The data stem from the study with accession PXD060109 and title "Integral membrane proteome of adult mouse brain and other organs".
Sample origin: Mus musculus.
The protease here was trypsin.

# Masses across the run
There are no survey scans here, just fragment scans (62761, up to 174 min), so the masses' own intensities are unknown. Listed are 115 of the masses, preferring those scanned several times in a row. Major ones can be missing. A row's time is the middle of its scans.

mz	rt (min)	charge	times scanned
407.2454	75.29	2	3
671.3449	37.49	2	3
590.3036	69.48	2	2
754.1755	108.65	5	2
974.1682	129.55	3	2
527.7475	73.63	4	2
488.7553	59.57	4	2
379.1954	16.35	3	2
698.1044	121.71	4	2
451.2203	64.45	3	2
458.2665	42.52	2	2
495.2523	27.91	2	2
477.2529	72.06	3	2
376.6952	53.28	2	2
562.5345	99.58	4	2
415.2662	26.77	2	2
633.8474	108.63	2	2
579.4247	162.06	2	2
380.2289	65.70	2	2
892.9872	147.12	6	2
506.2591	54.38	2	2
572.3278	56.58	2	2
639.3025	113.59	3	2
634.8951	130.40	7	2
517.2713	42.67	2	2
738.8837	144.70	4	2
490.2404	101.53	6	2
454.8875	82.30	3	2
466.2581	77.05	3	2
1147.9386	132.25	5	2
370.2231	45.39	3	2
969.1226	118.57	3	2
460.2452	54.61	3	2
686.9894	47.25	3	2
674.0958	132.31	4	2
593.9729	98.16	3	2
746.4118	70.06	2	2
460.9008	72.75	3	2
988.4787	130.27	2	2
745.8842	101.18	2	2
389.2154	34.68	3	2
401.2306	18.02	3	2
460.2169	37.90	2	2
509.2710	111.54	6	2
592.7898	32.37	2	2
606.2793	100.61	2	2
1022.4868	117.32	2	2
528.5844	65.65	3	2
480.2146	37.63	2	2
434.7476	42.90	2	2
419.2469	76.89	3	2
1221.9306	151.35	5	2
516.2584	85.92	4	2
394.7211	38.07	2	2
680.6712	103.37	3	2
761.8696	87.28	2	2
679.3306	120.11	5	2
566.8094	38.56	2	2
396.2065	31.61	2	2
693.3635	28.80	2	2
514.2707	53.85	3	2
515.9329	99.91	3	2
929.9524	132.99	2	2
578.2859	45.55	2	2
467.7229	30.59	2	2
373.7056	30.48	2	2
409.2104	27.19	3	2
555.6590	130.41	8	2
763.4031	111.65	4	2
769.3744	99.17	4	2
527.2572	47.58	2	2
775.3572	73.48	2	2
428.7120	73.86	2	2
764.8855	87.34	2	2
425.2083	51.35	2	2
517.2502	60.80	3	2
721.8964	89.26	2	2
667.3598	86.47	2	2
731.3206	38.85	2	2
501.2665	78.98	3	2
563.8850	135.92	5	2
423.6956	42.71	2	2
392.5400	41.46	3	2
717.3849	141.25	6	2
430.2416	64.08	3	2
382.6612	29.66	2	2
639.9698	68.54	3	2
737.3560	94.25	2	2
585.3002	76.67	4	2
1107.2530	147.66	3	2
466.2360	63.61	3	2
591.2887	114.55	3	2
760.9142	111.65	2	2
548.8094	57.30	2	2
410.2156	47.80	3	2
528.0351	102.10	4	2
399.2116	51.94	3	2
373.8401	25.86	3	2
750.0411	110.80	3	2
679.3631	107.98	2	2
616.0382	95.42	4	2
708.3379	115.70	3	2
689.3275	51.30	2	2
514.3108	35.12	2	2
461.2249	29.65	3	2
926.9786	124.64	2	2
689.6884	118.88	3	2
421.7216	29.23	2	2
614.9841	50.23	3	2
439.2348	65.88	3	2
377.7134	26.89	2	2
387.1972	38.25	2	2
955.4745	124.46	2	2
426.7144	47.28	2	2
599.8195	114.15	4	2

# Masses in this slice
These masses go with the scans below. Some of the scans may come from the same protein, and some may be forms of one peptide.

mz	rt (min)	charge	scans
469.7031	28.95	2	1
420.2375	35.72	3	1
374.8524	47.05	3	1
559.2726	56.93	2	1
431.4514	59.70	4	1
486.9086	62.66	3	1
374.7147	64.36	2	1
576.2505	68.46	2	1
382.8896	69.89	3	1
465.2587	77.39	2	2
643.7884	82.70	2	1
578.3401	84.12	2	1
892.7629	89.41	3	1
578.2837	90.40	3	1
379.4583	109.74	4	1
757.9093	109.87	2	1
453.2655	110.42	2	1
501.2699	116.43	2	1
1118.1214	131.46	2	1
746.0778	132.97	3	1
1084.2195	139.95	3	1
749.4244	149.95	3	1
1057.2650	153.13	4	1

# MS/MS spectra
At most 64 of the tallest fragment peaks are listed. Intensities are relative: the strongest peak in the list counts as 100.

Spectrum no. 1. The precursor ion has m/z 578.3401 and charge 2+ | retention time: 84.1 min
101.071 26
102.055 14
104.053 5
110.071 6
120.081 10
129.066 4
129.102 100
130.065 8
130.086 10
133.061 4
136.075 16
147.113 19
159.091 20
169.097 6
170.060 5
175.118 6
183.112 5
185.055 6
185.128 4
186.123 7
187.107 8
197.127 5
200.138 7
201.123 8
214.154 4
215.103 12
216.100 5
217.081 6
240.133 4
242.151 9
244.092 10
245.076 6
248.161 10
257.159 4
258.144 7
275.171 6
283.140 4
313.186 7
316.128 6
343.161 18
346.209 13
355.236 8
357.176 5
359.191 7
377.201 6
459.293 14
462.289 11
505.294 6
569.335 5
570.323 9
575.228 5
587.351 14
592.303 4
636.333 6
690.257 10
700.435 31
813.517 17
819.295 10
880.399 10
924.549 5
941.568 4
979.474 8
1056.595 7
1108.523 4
Assignment: VDQLLQLAQK
ID confidence: almost certain
From: ATP-binding cassette sub-family B member 10, mitochondrial (Abcb10, Q9JI39)
Assigned peaks:
- y1-H2O, 129.102
- y6, 700.435
- imm. Q, 101.071
- y1, 147.113
- b3, 343.161
- y7, 813.517
- y4, 459.293
- y5, 587.351
- y3, 346.209
- b2, 215.103
- y1-NH3, 130.086
- y5-NH3, 570.323
- a2, 187.107
- internal QLL, 355.236
- internal QLA, 313.186
- y9, 1056.595
- y2-NH3, 258.144
- y2, 275.171
- y8-NH3, 924.549
- internal DQL, 357.176
- b5, 569.335
- y8, 941.568
- y2-H2O, 257.159

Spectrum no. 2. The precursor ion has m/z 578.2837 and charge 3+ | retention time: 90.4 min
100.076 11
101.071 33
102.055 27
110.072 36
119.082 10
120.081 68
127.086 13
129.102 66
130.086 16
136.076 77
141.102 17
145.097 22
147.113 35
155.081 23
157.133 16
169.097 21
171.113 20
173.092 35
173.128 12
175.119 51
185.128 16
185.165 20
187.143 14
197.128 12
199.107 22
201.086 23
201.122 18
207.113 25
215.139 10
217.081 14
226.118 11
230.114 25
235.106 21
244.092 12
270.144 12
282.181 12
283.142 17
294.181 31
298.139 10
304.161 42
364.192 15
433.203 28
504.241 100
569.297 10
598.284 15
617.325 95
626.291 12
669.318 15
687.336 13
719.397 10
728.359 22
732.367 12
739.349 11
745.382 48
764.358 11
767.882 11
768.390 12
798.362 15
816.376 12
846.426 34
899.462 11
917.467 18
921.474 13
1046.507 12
Assignment: ATQDSLAEATQLAEER
ID confidence: almost certain
From: ATP-binding cassette sub-family B member 10, mitochondrial (Abcb10, Q9JI39)
Assigned peaks:
- y4, 504.241
- y5, 617.325
- y1, 175.119
- y6, 745.382
- y2, 304.161
- b2, 173.092
- y7, 846.426
- imm. Q, 101.071
- y3, 433.203
- imm. E, 102.055
- internal TQ, 230.114
- internal AE, 201.086
- b2-H2O, 155.081
- y6-NH3, 728.359
- a2, 145.097
- y8, 917.467
- internal SL, 201.122
- b3-H2O, 283.142
- internal LA, 185.128
- internal LA-CO, 157.133
- b8-H2O, 798.362
- b6-H2O, 598.284
- b7-H2O, 669.318
- y6-H2O 2+, 364.192
- b7, 687.336
- internal SL-CO, 173.128
- y9, 1046.507
- b8, 816.376
- internal QD, 244.092
- y8-H2O, 899.462

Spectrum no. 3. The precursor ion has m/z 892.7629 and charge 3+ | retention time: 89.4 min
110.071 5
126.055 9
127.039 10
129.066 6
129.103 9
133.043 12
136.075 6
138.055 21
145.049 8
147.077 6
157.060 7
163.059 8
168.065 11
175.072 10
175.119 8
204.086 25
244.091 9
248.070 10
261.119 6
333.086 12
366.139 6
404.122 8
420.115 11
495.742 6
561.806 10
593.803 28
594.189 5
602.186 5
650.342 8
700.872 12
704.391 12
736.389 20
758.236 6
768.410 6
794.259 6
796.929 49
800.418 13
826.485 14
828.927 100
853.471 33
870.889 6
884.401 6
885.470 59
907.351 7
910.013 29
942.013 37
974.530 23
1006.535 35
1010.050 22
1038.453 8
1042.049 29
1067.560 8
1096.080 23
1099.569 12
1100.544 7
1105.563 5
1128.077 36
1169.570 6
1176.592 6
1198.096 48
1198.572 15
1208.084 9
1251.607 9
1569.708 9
Assignment: SSSC[Carbamidomethyl]GDAELLGQATLPVGSPSRPM[Oxidation]SR
ID confidence: almost certain
From: Phospholipid transfer protein C2CD2L (C2cd2l, Q80X80)
Assigned peaks:
- y16 2+, 828.927
- y17 2+, 885.470
- y16-CH4SO 2+, 796.929
- y18 2+, 942.013
- y22 2+, 1128.077
- y19 2+, 1006.535
- y17-CH4SO 2+, 853.471
- y18-CH4SO 2+, 910.013
- y20 2+, 1042.049
- y11 2+, 593.803
- y22-CH4SO 2+, 1096.080
- y19-CH4SO 2+, 974.530
- y20-CH4SO 2+, 1010.050
- y14 2+, 736.389
- y15 2+, 800.418
- y14-CH4SO 2+, 704.391
- imm. C(cam), 133.043
- y21 2+, 1099.569
- internal C[Carbamidomethyl]GD, 333.086
- y13 2+, 700.872
- b2, 175.072
- internal SC[Carbamidomethyl], 248.070
- y11-CH4SO 2+, 561.806
- b3-H2O, 244.091
- b24 2+, 1208.084
- b16-H2O, 1569.708
- b4-H2O, 404.122
- y12 2+, 650.342
- y1, 175.119
- b9, 907.351
- b2-H2O, 157.060
- a2, 147.077
- b8, 794.259
- y11-NH3, 1169.570
- y9 2+, 495.742
- b6, 594.189

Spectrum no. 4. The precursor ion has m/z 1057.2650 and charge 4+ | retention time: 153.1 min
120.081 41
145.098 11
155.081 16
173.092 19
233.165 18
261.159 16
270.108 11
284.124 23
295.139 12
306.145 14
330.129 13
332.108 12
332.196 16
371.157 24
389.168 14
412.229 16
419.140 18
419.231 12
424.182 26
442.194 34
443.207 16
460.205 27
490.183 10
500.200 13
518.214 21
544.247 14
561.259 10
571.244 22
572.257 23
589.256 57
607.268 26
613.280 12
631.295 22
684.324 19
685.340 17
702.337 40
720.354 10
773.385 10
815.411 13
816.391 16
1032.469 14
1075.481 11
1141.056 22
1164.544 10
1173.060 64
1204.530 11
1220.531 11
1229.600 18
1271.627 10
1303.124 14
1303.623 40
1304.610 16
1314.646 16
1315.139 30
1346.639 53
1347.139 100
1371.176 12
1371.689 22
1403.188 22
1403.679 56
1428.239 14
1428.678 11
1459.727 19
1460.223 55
Assignment: ATESAFIASTDDVLISFLPLAHM[Oxidation]FETVVEC[Carbamidomethyl]VMLC[Carbamidomethyl]HGAK
ID confidence: highly likely
From: Long-chain-fatty-acid--CoA ligase 1 (Acsl1, P41216)
Assigned peaks:
- y23 2+ isotope, 1347.139
- y20 2+, 1173.060
- b6-H2O, 589.256
- b14-H2O, 1403.679
- y25 2+ isotope, 1460.223
- y23 2+, 1346.639
- imm. F, 120.081
- y22 2+ isotope, 1303.623
- b7-H2O, 702.337
- b5-H2O, 442.194
- y23-CH4SO 2+ isotope, 1315.139
- b5, 460.205
- b6, 607.268
- b4-H2O, 371.157
- y5, 572.257
- b3-H2O, 284.124
- y24 2+, 1403.188
- y20-CH4SO 2+, 1141.056
- y24-CH4SO 2+ isotope, 1371.689
- b2, 173.092
- y25 2+, 1459.727
- internal FI-CO, 233.165
- y21 2+, 1229.600
- internal STDD, 419.140
- y6, 685.340
- internal AFI, 332.196
- y4, 412.229
- y7, 816.391
- y23-CH4SO 2+, 1314.646
- b2-H2O, 155.081
- internal FI, 261.159
- internal SAF, 306.145
- b4, 389.168
- y22 2+, 1303.124
- y17 2+, 1032.469
- internal DDV, 330.129
- internal SAFI, 419.231
- y24-CH4SO 2+, 1371.176
- internal TDD, 332.108
- y10, 1204.530
- a2, 145.098
- y9, 1075.481
- y20-NH3 2+, 1164.544
- b8-H2O, 773.385
- b7, 720.354

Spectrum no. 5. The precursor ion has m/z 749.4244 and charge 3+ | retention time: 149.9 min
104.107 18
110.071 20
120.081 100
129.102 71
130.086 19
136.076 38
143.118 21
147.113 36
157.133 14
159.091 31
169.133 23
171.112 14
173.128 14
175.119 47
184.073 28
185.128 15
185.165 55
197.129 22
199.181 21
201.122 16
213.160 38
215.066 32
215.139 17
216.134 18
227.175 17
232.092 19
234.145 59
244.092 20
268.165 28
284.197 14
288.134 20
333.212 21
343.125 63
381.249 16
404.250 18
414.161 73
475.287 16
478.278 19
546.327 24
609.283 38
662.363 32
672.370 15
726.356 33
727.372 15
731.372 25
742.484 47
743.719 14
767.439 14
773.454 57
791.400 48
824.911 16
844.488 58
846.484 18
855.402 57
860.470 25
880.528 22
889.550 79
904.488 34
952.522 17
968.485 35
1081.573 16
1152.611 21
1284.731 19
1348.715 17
Assignment: LVATWLTLPVALLETM[Oxidation]FGVR
ID confidence: almost certain
From: Lysocardiolipin acyltransferase 1 (Lclat1, Q3UN02)
Assigned peaks:
- imm. F, 120.081
- y7, 855.402
- a2, 185.165
- y7-CH4SO, 791.400
- y1, 175.119
- b2, 213.160
- y8, 968.485
- y8-CH4SO, 904.488
- y6, 726.356
- y6-CH4SO, 662.363
- imm. W, 159.091
- internal PVA, 268.165
- b8-H2O, 880.528
- y10, 1152.611
- y4, 478.278
- y12-CH4SO, 1284.731
- y12, 1348.715
- y9, 1081.573
- internal LPVA, 381.249
- b3, 284.197
- b7-H2O, 767.439

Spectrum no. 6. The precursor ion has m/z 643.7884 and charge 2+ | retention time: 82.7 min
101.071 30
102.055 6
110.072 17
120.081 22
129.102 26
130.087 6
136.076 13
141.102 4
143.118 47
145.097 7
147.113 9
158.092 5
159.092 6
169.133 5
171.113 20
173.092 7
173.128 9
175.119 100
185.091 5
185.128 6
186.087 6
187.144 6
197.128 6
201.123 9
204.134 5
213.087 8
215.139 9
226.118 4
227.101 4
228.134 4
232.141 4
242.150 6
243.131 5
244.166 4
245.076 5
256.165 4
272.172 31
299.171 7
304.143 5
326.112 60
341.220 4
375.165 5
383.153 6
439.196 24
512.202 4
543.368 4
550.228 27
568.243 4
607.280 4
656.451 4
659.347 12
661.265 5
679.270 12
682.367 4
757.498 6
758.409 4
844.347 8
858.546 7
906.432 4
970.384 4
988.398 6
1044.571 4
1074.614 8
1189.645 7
Assignment: GLQGSFEELC[Trioxidation]R
ID confidence: highly likely
From: Long-chain-fatty-acid--CoA ligase 1 (Acsl1, P41216)
Assigned peaks:
- y1, 175.119
- y2, 326.112
- a2, 143.118
- imm. Q, 101.071
- y4-H2O, 550.228
- y3, 439.196
- imm. F, 120.081
- b2, 171.113
- y5-H2O, 679.270
- internal EL-CO, 215.139
- y6, 844.347
- b3, 299.171
- internal QG, 186.087
- y8, 988.398
- imm. E, 102.055
- internal LQ, 242.150
- y1-NH3, 158.092
- internal EL, 243.131
- y8-H2O, 970.384
- y4, 568.243

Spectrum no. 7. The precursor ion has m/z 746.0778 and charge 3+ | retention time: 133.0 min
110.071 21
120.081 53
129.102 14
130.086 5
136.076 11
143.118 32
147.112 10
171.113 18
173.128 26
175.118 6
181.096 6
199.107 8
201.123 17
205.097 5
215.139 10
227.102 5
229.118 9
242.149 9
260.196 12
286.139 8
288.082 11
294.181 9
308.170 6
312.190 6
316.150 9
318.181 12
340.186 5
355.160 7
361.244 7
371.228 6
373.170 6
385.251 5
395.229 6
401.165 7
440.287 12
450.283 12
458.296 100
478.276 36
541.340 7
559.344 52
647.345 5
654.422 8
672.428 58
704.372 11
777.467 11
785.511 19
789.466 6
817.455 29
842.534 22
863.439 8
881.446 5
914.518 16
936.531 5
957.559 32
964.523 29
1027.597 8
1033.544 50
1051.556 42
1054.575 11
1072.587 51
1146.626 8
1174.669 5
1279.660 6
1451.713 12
Assignment: GIAVHPELFSIDN[Deamidated]GLLTPTLK
ID confidence: almost certain
From: Long-chain-fatty-acid--CoA ligase 1 (Acsl1, P41216)
Assigned peaks:
- y4, 458.296
- y6, 672.428
- imm. F, 120.081
- y5, 559.344
- y10, 1072.587
- b10, 1051.556
- b5, 478.276
- y9, 957.559
- a2, 143.118
- b9, 964.523
- b8, 817.455
- internal SI-CO, 173.128
- y8, 842.534
- imm. H, 110.071
- y7, 785.511
- b2, 171.113
- internal SI, 201.123
- y1-H2O, 129.102
- y2, 260.196
- a5, 450.283
- y4-H2O, 440.287
- b14, 1451.713
- y10-H2O, 1054.575
- b7, 704.372
- internal DN[Deamidated]G, 288.082
- y1, 147.112
- internal LT, 215.139
- internal SID, 316.150
- b3, 242.149
- internal ID, 229.118
- internal LTP-H2O, 294.181
- internal TP, 199.107
- b11-H2O, 1146.626
- internal N[Deamidated]GL, 286.139
- y6-H2O, 654.422
- internal IDN[Deamidated]G, 401.165
- y3, 361.244
- internal AVH, 308.170
- b12, 1279.660
- internal LTP, 312.190
- internal TP-H2O, 181.096
- y1-NH3, 130.086
- a9, 936.531
- internal PE, 227.102
- internal PEL, 340.186

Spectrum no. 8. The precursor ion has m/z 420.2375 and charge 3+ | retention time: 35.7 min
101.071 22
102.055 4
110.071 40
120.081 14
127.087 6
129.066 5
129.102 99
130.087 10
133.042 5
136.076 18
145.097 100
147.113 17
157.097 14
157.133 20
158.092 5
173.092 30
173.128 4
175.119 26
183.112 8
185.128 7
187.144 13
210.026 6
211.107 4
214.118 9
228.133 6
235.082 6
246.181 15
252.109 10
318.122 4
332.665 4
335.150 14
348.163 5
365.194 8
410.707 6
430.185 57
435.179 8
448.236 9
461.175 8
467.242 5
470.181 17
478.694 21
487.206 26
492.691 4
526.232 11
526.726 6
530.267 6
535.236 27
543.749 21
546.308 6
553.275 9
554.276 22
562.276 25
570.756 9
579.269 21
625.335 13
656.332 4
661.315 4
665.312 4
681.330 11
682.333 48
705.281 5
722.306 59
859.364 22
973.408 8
Assignment: KLDIKNEGDVK
ID confidence: more likely than not
From: Induced myeloid leukemia cell differentiation protein Mcl-1 homolog (Mcl1, P97287), if the peptide is right
Assigned peaks:
- y1-H2O, 129.102
- y1, 147.113
- y2, 246.181
- y1-NH3, 130.087
- y6, 661.315
- imm. E, 102.055
Probable co-eluting peptide: TALNHC[Carbamidomethyl]NLC[Carbamidomethyl]R, charge 3, m/z 420.20; its peaks: b2 173.092, y1 175.119, y2 335.150, y3 448.236, y4 562.276, y5 722.306, y6 859.364, y7 973.408

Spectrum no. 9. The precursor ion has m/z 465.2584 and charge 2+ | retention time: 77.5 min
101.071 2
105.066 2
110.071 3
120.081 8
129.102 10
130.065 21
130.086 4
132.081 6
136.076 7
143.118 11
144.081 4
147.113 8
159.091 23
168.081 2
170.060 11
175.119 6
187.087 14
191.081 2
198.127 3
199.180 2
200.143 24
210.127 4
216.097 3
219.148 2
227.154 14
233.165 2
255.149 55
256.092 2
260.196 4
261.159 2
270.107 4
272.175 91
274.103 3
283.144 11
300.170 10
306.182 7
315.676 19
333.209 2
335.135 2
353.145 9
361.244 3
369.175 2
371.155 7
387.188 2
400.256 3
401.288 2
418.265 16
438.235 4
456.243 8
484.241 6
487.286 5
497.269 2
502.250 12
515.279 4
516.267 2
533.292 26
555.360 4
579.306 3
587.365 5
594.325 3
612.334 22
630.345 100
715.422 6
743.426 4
Assignment: WLPN[Deamidated]GTLK
ID confidence: almost certain
From: Long-chain-fatty-acid--CoA ligase 1 (Acsl1, P41216) (or a close relative)
Assigned peaks:
- y6, 630.345
- a2, 272.175
- y5, 533.292
- imm. W, 159.091
- y6-H2O, 612.334
- y6 2+, 315.676
- y4, 418.265
- y1-H2O, 129.102
- b2, 300.170
- y1, 147.113
- internal PN[Deamidated]GT, 371.155
- internal PN[Deamidated]GTL, 484.241
- y1-NH3, 130.086
- y2, 260.196
- y5-H2O, 515.279
- internal PN[Deamidated]G, 270.107
- y7, 743.426
- internal N[Deamidated]GT, 274.103
- y4-H2O, 400.256
- y3, 361.244
- y5-NH3, 516.267
- internal N[Deamidated]GT-H2O, 256.092
- internal N[Deamidated]GTL, 387.188

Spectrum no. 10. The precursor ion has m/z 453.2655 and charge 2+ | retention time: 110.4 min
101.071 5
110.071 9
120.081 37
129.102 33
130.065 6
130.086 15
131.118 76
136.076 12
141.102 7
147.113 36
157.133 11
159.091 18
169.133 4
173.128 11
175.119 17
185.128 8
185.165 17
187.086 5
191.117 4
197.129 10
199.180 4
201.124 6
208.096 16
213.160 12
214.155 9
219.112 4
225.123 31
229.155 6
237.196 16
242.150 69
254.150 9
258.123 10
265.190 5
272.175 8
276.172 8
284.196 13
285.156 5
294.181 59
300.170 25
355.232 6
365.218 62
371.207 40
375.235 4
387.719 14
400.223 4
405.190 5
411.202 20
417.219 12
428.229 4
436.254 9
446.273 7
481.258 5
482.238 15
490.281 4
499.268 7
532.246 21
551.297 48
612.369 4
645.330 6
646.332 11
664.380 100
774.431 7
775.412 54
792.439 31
Assignment: LQLWAFK
ID confidence: almost certain
From: FH1/FH2 domain-containing protein 1 (Fhod1, Q6P9Q4)
Assigned peaks:
- y5, 664.380
- b2, 242.150
- y3, 365.218
- y2, 294.181
- y6-NH3, 775.412
- y4, 551.297
- internal LWA, 371.207
- imm. F, 120.081
- y1, 147.113
- y1-H2O, 129.102
- b2-NH3, 225.123
- y6, 792.439
- internal LW, 300.170
- imm. W, 159.091
- y1-NH3, 130.086
- internal WA, 258.123
- a2, 214.155
- internal LW-CO, 272.175
- y2-H2O, 276.172
- internal QLWA, 499.268
- b3, 355.232
- imm. Q, 101.071
- internal WAF, 405.190
- internal QLW, 428.229
- internal AF, 219.112
- internal AF-CO, 191.117

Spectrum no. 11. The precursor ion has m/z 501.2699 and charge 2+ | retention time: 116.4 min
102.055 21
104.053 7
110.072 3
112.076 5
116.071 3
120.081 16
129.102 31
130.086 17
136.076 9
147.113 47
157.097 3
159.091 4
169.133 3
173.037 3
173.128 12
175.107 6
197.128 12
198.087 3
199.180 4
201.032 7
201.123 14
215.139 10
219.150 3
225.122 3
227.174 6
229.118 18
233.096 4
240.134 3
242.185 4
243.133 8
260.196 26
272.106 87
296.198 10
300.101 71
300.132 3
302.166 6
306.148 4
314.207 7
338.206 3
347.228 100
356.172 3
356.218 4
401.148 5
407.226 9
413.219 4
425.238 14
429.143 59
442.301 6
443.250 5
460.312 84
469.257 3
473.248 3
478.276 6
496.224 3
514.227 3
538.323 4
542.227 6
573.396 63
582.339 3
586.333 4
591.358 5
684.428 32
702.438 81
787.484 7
Assignment: C[Pyro-carbamidomethyl]GVEIISLK
ID confidence: more likely than not
From: Long-chain-fatty-acid--CoA ligase 1 (Acsl1, P41216), if the peptide is right
Assigned peaks:
- y3, 347.228
- a3, 272.106
- y4, 460.312
- y6, 702.438
- b3, 300.101
- y5, 573.396
- b4, 429.143
- y1, 147.113
- y6-H2O, 684.428
- y1-H2O, 129.102
- y2, 260.196
- imm. E, 102.055
- internal VE, 229.118
- y1-NH3, 130.086
- internal IS, 201.123
- internal IS-CO, 173.128
- internal IIS-H2O, 296.198
- internal EI-CO, 215.139
- internal EI, 243.133
- internal IIS, 314.207
- b2, 201.032
- y4-H2O, 442.301
- b5, 542.227
- internal II, 227.174
- internal EIIS, 443.250
- a4, 401.148
- internal II-CO, 199.180
- internal EII, 356.218
- y2-H2O, 242.185
- a2, 173.037
- internal EII-H2O, 338.206
- internal GV, 157.097
- internal EI-H2O, 225.122

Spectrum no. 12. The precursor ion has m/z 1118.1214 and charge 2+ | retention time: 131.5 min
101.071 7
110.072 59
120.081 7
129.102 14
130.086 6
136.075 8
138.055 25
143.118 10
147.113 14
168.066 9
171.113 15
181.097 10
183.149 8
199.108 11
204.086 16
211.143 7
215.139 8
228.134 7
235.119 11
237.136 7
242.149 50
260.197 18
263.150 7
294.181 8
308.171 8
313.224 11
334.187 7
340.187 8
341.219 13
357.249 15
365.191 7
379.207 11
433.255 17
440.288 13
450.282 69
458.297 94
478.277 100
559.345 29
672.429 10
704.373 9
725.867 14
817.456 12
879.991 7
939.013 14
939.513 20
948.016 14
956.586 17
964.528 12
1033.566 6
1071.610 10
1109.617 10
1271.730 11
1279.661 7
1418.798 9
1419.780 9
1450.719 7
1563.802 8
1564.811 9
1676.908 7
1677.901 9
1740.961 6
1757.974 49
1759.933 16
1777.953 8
Compared with scan 7, this peptide measures about 0.98 Da lighter. Recurring here: that scan's b8, b9, b12, y1, y2, y4, y5 and y6. Shifted by that mass: that scan's b14 to 1450.719, y9 to 956.586, y10 to 1071.610.
Assignment: GIAVHPELFSIDNGLLTPTLK
ID confidence: almost certain
From: Long-chain-fatty-acid--CoA ligase 1 (Acsl1, P41216)
Assigned peaks:
- b5, 478.277
- y4, 458.297
- a5, 450.282
- imm. H, 110.072
- b3, 242.149
- y16, 1757.974
- y5, 559.345
- y17-NH3 2+, 939.513
- y2, 260.197
- y9, 956.586
- b17-H2O, 1759.933
- b2, 171.113
- y17-H2O 2+, 939.013
- y1, 147.113
- y1-H2O, 129.102
- b14 2+, 725.867
- y17 2+, 948.016
- b4, 341.219
- y4-H2O, 440.288
- b9, 964.528
- b8, 817.456
- internal TP, 199.108
- internal HP, 235.119
- y12, 1271.730
- a4, 313.224
- a2, 143.118
- prec-NH3 2+, 1109.617
- y6, 672.429
- y10, 1071.610
- internal TP-H2O, 181.097
- y13, 1418.798
- b15 isotope, 1564.811
- b16 isotope, 1677.901
- b7, 704.373
- internal LT, 215.139
- internal AVH, 308.171
- internal PEL, 340.187
- b15, 1563.802
- b17, 1777.953
- b16, 1676.908
- internal VH, 237.136
- b12, 1279.661
- imm. F, 120.081
- internal VHP, 334.187
- b14, 1450.719
- y1-NH3, 130.086
- y16-NH3, 1740.961

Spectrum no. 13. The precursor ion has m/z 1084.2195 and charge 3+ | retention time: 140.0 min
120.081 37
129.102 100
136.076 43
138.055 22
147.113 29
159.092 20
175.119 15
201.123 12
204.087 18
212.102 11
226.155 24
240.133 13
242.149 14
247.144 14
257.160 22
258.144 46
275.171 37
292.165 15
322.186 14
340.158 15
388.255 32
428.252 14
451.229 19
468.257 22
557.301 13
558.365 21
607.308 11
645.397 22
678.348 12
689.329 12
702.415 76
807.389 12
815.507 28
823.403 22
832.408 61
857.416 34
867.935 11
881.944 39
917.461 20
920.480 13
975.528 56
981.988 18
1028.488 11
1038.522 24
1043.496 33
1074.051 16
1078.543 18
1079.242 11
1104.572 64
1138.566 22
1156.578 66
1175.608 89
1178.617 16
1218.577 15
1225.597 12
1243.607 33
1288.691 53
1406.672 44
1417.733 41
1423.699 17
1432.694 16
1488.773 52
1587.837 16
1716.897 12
Assignment: KPNQPYEWISYKEVAELAEC[Carbamidomethyl]IGSGLIQK
ID confidence: almost certain
From: Long-chain-fatty-acid--CoA ligase 1 (Acsl1, P41216)
Assigned peaks:
- y1-H2O, 129.102
- y11, 1175.608
- y7, 702.415
- b9, 1156.578
- y10, 1104.572
- b13 2+, 832.408
- y9, 975.528
- y12, 1288.691
- y14, 1488.773
- y2-NH3, 258.144
- b11, 1406.672
- imm. Y, 136.076
- y13, 1417.733
- b14 2+, 881.944
- y2, 275.171
- b7, 857.416
- b8, 1043.496
- b10, 1243.607
- y3, 388.255
- y1, 147.113
- b17 2+, 1038.522
- b2, 226.155
- b13-H2O 2+, 823.403
- y6, 645.397
- y2-H2O, 257.160
- b4, 468.257
- b19 2+, 1138.566
- y5, 558.365
- imm. W, 159.092
- b15 2+, 917.461
- b4-NH3, 451.229
- prec-NH3 3+, 1078.543
- b16 2+, 981.988
- b25-NH3 2+, 1423.699
- b18 2+, 1074.051
- y15, 1587.837
- internal YK, 292.165
- b20 2+, 1218.577
- internal KEVA, 428.252
- b3-H2O, 322.186
- internal IQ, 242.149
- internal PYEWI, 689.329
- y16, 1716.897
- b10-H2O, 1225.597
- internal IS, 201.123
- internal PN, 212.102

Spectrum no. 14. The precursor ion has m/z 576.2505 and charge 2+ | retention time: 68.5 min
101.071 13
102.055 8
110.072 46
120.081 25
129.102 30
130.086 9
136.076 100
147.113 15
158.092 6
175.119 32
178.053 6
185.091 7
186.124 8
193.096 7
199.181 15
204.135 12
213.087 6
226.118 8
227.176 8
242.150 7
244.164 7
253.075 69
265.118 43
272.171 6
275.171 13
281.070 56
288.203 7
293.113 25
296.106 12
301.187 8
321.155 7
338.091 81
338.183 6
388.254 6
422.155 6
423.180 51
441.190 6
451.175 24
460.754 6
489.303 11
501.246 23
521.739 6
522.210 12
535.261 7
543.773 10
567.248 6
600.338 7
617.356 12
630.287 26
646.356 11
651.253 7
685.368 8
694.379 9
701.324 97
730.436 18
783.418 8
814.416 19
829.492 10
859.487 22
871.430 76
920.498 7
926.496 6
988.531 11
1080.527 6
Assignment: unknown

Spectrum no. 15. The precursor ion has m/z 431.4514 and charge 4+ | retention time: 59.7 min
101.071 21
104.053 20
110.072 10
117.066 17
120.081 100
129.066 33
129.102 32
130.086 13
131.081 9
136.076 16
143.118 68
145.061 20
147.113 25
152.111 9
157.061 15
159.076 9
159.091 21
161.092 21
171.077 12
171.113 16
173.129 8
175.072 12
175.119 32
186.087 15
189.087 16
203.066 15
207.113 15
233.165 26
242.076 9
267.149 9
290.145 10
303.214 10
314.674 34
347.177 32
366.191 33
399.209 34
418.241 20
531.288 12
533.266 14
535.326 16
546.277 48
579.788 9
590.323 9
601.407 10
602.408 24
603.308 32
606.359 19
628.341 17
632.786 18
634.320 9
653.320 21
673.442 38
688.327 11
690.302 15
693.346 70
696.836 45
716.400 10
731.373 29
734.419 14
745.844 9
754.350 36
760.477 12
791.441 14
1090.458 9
Assignment: AGSDSFRPGEWDDRK
ID confidence: almost certain
From: Protein lifeguard 3 (Tmbim1, Q8BJZ3)
Assigned peaks:
- imm. F, 120.081
- y11 2+, 696.836
- y12 2+, 754.350
- b2, 129.066
- y1-H2O, 129.102
- y1, 147.113
- a2, 101.071
- imm. W, 159.091
- y10 2+, 653.320
- y3, 418.241
- y4, 533.266
- y1-NH3, 130.086
- y11-NH3 2+, 688.327
- y2, 303.214
- y9 2+, 579.788
- y2 2+, 152.111
Probable co-eluting peptide: AGGAAGLFAK, charge 2, m/z 431.74; its peaks: b3 186.087, y5 535.326, y6 606.359, y8 734.419, y9 791.441

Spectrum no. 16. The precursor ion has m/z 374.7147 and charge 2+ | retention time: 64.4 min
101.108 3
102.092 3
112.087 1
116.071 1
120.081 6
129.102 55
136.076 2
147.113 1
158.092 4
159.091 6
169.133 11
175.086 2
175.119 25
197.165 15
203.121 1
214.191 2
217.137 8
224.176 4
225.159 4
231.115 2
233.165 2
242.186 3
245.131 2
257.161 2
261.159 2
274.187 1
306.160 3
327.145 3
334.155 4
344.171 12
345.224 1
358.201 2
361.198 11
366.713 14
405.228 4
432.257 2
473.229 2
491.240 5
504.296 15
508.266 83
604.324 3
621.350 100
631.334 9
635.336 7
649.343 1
Assignment: no reliable match

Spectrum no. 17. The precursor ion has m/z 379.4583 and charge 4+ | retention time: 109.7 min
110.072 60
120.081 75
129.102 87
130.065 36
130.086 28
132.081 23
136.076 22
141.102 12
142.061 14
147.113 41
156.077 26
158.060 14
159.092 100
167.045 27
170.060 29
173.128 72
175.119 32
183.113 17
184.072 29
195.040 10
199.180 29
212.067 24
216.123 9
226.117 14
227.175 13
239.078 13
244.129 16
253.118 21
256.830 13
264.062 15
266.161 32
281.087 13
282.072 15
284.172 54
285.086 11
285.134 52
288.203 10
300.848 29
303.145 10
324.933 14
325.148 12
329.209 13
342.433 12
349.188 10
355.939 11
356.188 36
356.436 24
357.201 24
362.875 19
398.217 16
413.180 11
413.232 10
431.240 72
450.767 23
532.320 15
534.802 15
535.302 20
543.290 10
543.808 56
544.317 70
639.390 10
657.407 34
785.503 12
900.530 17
Assignment: NNSLWDKLIFHK
ID confidence: almost certain
From: Long-chain-fatty-acid--CoA ligase 1 (Acsl1, P41216)
Assigned peaks:
- imm. W, 159.092
- y1-H2O, 129.102
- imm. F, 120.081
- y3, 431.240
- imm. H, 110.072
- y8 2+, 543.808
- y2, 284.172
- internal FH, 285.134
- y1, 147.113
- y5, 657.407
- y2-H2O, 266.161
- y7 3+, 300.848
- internal LI-CO, 199.180
- y1-NH3, 130.086
- b2-NH3, 212.067
- y7 2+, 450.767
- y8-H2O 2+ isotope, 535.302
- y8 3+, 362.875
- y7, 900.530
- internal IFH, 398.217
- internal DK, 244.129
- y8-H2O 2+, 534.802
- internal LI, 227.175
- y5 2+, 329.209
- y6, 785.503
- internal LWDK, 543.290
- y3-H2O, 413.232
- y3 2+, 216.123

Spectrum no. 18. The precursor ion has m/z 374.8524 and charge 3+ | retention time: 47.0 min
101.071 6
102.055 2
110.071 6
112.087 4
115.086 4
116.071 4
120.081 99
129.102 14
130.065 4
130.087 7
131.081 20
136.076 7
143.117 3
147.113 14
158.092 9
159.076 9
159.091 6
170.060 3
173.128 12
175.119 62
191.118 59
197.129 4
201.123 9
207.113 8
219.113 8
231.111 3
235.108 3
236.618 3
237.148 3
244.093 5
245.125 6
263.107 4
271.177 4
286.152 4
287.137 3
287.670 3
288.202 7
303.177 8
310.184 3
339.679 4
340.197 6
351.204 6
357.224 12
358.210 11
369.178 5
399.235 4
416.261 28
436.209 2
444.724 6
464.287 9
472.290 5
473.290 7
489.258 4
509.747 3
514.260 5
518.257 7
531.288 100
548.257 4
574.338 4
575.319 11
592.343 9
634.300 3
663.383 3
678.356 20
Assignment: SFRENWQR
ID confidence: almost certain
From: Phospholipid transfer protein C2CD2L (C2cd2l, Q80X80)
Assigned peaks:
- imm. F, 120.081
- y1, 175.119
- y1-NH3, 158.092
- y2, 303.177
- a2, 207.113
- y7 2+, 518.257
- y6 2+, 444.724
- imm. W, 159.091
- imm. Q, 101.071
- prec-NH3 3+, 369.178
- imm. R-NH3, 112.087
- y3, 489.258
- y2-NH3, 286.152
- b5, 634.300
- b2, 235.108
- y7-NH3 2+, 509.747
- y3-NH3 2+, 236.618
- imm. E, 102.055
- y6-NH3 2+, 436.209
Probable co-eluting peptide: SAQLGFK, charge 2, m/z 375.71; its peaks: y1 147.113, b2 159.076, b3 287.137, y3 351.204, y4 464.287, y5 592.343, y6 663.383

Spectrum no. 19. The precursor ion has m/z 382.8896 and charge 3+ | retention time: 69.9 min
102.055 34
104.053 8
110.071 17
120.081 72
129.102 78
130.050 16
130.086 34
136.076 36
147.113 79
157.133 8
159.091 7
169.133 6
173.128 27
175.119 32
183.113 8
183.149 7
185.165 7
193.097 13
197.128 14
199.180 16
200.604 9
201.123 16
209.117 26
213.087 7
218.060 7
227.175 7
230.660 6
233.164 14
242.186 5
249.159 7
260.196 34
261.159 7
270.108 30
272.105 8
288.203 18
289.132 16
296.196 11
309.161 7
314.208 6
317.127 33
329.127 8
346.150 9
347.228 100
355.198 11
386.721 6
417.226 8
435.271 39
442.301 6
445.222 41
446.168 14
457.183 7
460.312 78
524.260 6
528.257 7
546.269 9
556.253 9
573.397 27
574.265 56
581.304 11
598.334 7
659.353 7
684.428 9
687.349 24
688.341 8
Assignment: KC[Carbamidomethyl]GVEIISLK
ID confidence: almost certain
From: Long-chain-fatty-acid--CoA ligase 1 (Acsl1, P41216)
Assigned peaks:
- y3, 347.228
- y1, 147.113
- y4, 460.312
- y1-H2O, 129.102
- b5, 574.265
- b4, 445.222
- imm. E, 102.055
- y2, 260.196
- y1-NH3, 130.086
- internal C[Carbamidomethyl]GV, 317.127
- internal IS-CO, 173.128
- y5, 573.397
- b6, 687.349
- internal IS, 201.123
- b2, 289.132
- internal II-CO, 199.180
- internal C[Carbamidomethyl]GVE, 446.168
- internal IIS-H2O, 296.196
- a5, 546.269
- b3, 346.150
- b5-H2O, 556.253
- y6-H2O, 684.428
- a4, 417.226
- internal IS-H2O, 183.113
- b2-NH3, 272.105
- b3-NH3, 329.127
- a6, 659.353
- internal II, 227.175
- internal C[Carbamidomethyl]G, 218.060
- internal IIS, 314.208
- y4-H2O, 442.301
- y4 2+, 230.660
- y2-H2O, 242.186

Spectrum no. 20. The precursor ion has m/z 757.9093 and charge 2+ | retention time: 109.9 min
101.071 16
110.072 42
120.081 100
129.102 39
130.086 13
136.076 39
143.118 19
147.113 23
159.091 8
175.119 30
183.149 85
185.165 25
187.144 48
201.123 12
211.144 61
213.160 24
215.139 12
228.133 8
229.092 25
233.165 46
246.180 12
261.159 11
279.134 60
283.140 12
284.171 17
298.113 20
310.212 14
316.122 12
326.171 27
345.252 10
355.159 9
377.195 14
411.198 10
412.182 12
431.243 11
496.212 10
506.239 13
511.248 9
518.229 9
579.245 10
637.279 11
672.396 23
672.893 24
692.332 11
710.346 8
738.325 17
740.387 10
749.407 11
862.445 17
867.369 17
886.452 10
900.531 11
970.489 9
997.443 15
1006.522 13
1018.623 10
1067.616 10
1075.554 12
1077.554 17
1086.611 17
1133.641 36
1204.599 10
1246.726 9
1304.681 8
Same neutral mass as scan 17, in a different charge state and at about the same time. Recurring here: scan 17's y1, y2, y3 and y7.
Assignment: NNSLWDKLIFHK
ID confidence: almost certain
From: Long-chain-fatty-acid--CoA ligase 1 (Acsl1, P41216)
Assigned peaks:
- imm. F, 120.081
- imm. H, 110.072
- y1-H2O, 129.102
- b2, 229.092
- y1, 147.113
- b3-H2O, 298.113
- y8, 1086.611
- y2, 284.171
- y1-NH3, 130.086
- b3, 316.122
- b4-NH3, 412.182
- y3, 431.243
- y7, 900.531
- prec-NH3 2+, 749.407
- b4-H2O, 411.198
- imm. W, 159.091

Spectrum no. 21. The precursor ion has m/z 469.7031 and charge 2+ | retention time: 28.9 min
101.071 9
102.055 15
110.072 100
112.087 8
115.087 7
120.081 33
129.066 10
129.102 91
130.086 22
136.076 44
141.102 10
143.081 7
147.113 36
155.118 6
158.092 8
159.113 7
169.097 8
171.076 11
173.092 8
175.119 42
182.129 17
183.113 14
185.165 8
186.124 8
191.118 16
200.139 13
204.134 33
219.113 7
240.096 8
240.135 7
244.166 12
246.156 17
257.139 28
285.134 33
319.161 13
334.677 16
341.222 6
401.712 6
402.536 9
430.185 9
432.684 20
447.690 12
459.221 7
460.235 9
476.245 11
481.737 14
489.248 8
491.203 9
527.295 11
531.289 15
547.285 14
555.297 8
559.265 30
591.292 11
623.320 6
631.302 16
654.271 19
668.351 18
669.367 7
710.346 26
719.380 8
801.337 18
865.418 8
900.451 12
Assignment: HFYGDDGK
ID confidence: almost certain
From: GPI ethanolamine phosphate transferase 1 (Pign, Q9R1S3)
Assigned peaks:
- imm. H, 110.072
- y1-H2O, 129.102
- imm. Y, 136.076
- y1, 147.113
- imm. F, 120.081
- b2, 285.134
- y2, 204.134
- a2, 257.139
- y1-NH3, 130.086
- y6, 654.271
- y7, 801.337
- y3, 319.161
- b3-H2O, 430.185
- y5, 491.203
- y2-H2O, 186.124

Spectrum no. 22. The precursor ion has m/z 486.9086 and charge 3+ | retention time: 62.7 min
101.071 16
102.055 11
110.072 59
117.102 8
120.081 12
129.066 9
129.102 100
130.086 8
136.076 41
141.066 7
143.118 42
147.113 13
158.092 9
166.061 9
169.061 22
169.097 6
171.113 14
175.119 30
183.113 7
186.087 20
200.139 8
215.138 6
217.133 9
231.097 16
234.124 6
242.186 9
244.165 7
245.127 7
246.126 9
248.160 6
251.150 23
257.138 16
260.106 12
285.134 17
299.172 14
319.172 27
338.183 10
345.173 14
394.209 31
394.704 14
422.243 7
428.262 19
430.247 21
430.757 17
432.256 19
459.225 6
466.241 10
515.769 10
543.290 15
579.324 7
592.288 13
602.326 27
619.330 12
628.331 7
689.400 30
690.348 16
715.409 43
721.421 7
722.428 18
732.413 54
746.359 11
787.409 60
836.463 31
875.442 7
Assignment: GIQVSNNGPC[Carbamidomethyl]LGSR
ID confidence: almost certain
From: Long-chain-fatty-acid--CoA ligase 1 (Acsl1, P41216)
Assigned peaks:
- a2, 143.118
- y1, 175.119
- y3, 319.172
- y4, 432.256
- imm. Q, 101.071
- y6 2+, 345.173
- b2, 171.113
- b3, 299.172
- y5, 592.288
- y7, 746.359
- y1-NH3, 158.092
- y2-NH3, 245.127

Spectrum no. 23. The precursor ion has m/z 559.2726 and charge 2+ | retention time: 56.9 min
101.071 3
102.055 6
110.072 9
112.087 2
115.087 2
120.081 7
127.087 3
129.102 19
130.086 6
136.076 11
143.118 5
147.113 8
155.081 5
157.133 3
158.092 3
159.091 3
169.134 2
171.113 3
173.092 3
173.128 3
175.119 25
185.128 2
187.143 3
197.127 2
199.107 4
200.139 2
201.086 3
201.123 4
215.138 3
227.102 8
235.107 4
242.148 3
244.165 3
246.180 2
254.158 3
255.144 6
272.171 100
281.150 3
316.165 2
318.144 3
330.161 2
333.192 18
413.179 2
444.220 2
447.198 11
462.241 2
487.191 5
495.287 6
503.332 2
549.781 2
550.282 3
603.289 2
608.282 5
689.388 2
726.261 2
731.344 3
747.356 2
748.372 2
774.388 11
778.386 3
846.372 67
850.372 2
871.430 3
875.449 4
Assignment: [Formyl]-RFDGVQDPR
ID confidence: more likely than not
From: Membrane-associated progesterone receptor component 1 (Pgrmc1, O55022), if the peptide is right
Assigned peaks:
- y2, 272.171
- b7, 846.372
- y1, 175.119
- b3, 447.198
- imm. F, 120.081
- y2-NH3, 255.144
- b4-NH3, 487.191
- imm. Q, 101.071
- y1-NH3, 158.092
- b6, 731.344
- imm. R-NH3, 112.087
- b5, 603.289

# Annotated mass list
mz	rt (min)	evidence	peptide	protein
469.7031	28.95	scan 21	HFYGDDGK	Pign
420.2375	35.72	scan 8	KLDIKNEGDVK (uncertain)	Mcl1, if the peptide is right
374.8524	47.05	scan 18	SFRENWQR	C2cd2l
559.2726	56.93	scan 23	[Formyl]-RFDGVQDPR (uncertain)	Pgrmc1, if the peptide is right
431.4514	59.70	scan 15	AGSDSFRPGEWDDRK	Tmbim1
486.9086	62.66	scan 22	GIQVSNNGPC[Carbamidomethyl]LGSR	Acsl1
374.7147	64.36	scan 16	no label	-
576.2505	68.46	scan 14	no label	-
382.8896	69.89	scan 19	KC[Carbamidomethyl]GVEIISLK	Acsl1
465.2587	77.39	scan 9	WLPN[Deamidated]GTLK	Acsl1 (or a close relative)
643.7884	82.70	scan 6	GLQGSFEELC[Trioxidation]R	Acsl1
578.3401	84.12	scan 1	VDQLLQLAQK	Abcb10
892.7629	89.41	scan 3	SSSC[Carbamidomethyl]GDAELLGQATLPVGSPSRPM[Oxidation]SR	C2cd2l
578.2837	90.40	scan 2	ATQDSLAEATQLAEER	Abcb10
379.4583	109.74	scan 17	NNSLWDKLIFHK	Acsl1
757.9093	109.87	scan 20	NNSLWDKLIFHK	Acsl1
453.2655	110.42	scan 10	LQLWAFK	Fhod1
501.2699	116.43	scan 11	C[Pyro-carbamidomethyl]GVEIISLK (uncertain)	Acsl1, if the peptide is right
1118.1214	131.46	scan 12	GIAVHPELFSIDNGLLTPTLK	Acsl1
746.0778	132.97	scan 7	GIAVHPELFSIDN[Deamidated]GLLTPTLK	Acsl1
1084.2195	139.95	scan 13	KPNQPYEWISYKEVAELAEC[Carbamidomethyl]IGSGLIQK	Acsl1
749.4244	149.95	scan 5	LVATWLTLPVALLETM[Oxidation]FGVR	Lclat1
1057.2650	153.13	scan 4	ATESAFIASTDDVLISFLPLAHM[Oxidation]FETVVEC[Carbamidomethyl]VMLC[Carbamidomethyl]HGAK	Acsl1

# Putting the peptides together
- Scans 1 and 2: 2 peptides of ATP-binding cassette sub-family B member 10, mitochondrial (Abcb10, Q9JI39). These scans cover residues 307-322 and 346-355 of its 715 residues.
- Scans 3 and 18: 2 peptides of Phospholipid transfer protein C2CD2L (C2cd2l, Q80X80). These scans cover residues 97-104 and 356-381 of its 706 residues.
- Scans 4, 6, 7, 9, 12, 13, 17, 19, 20 and 22: 8 peptides of Long-chain-fatty-acid--CoA ligase 1 (Acsl1, P41216). These scans cover residues 100-141, 241-250, 304-341, 409-420, 545-552, 617-627 and 656-676 of its 699 residues. 1 of the peptides could also come from a close relative. Scan 11 may belong here too.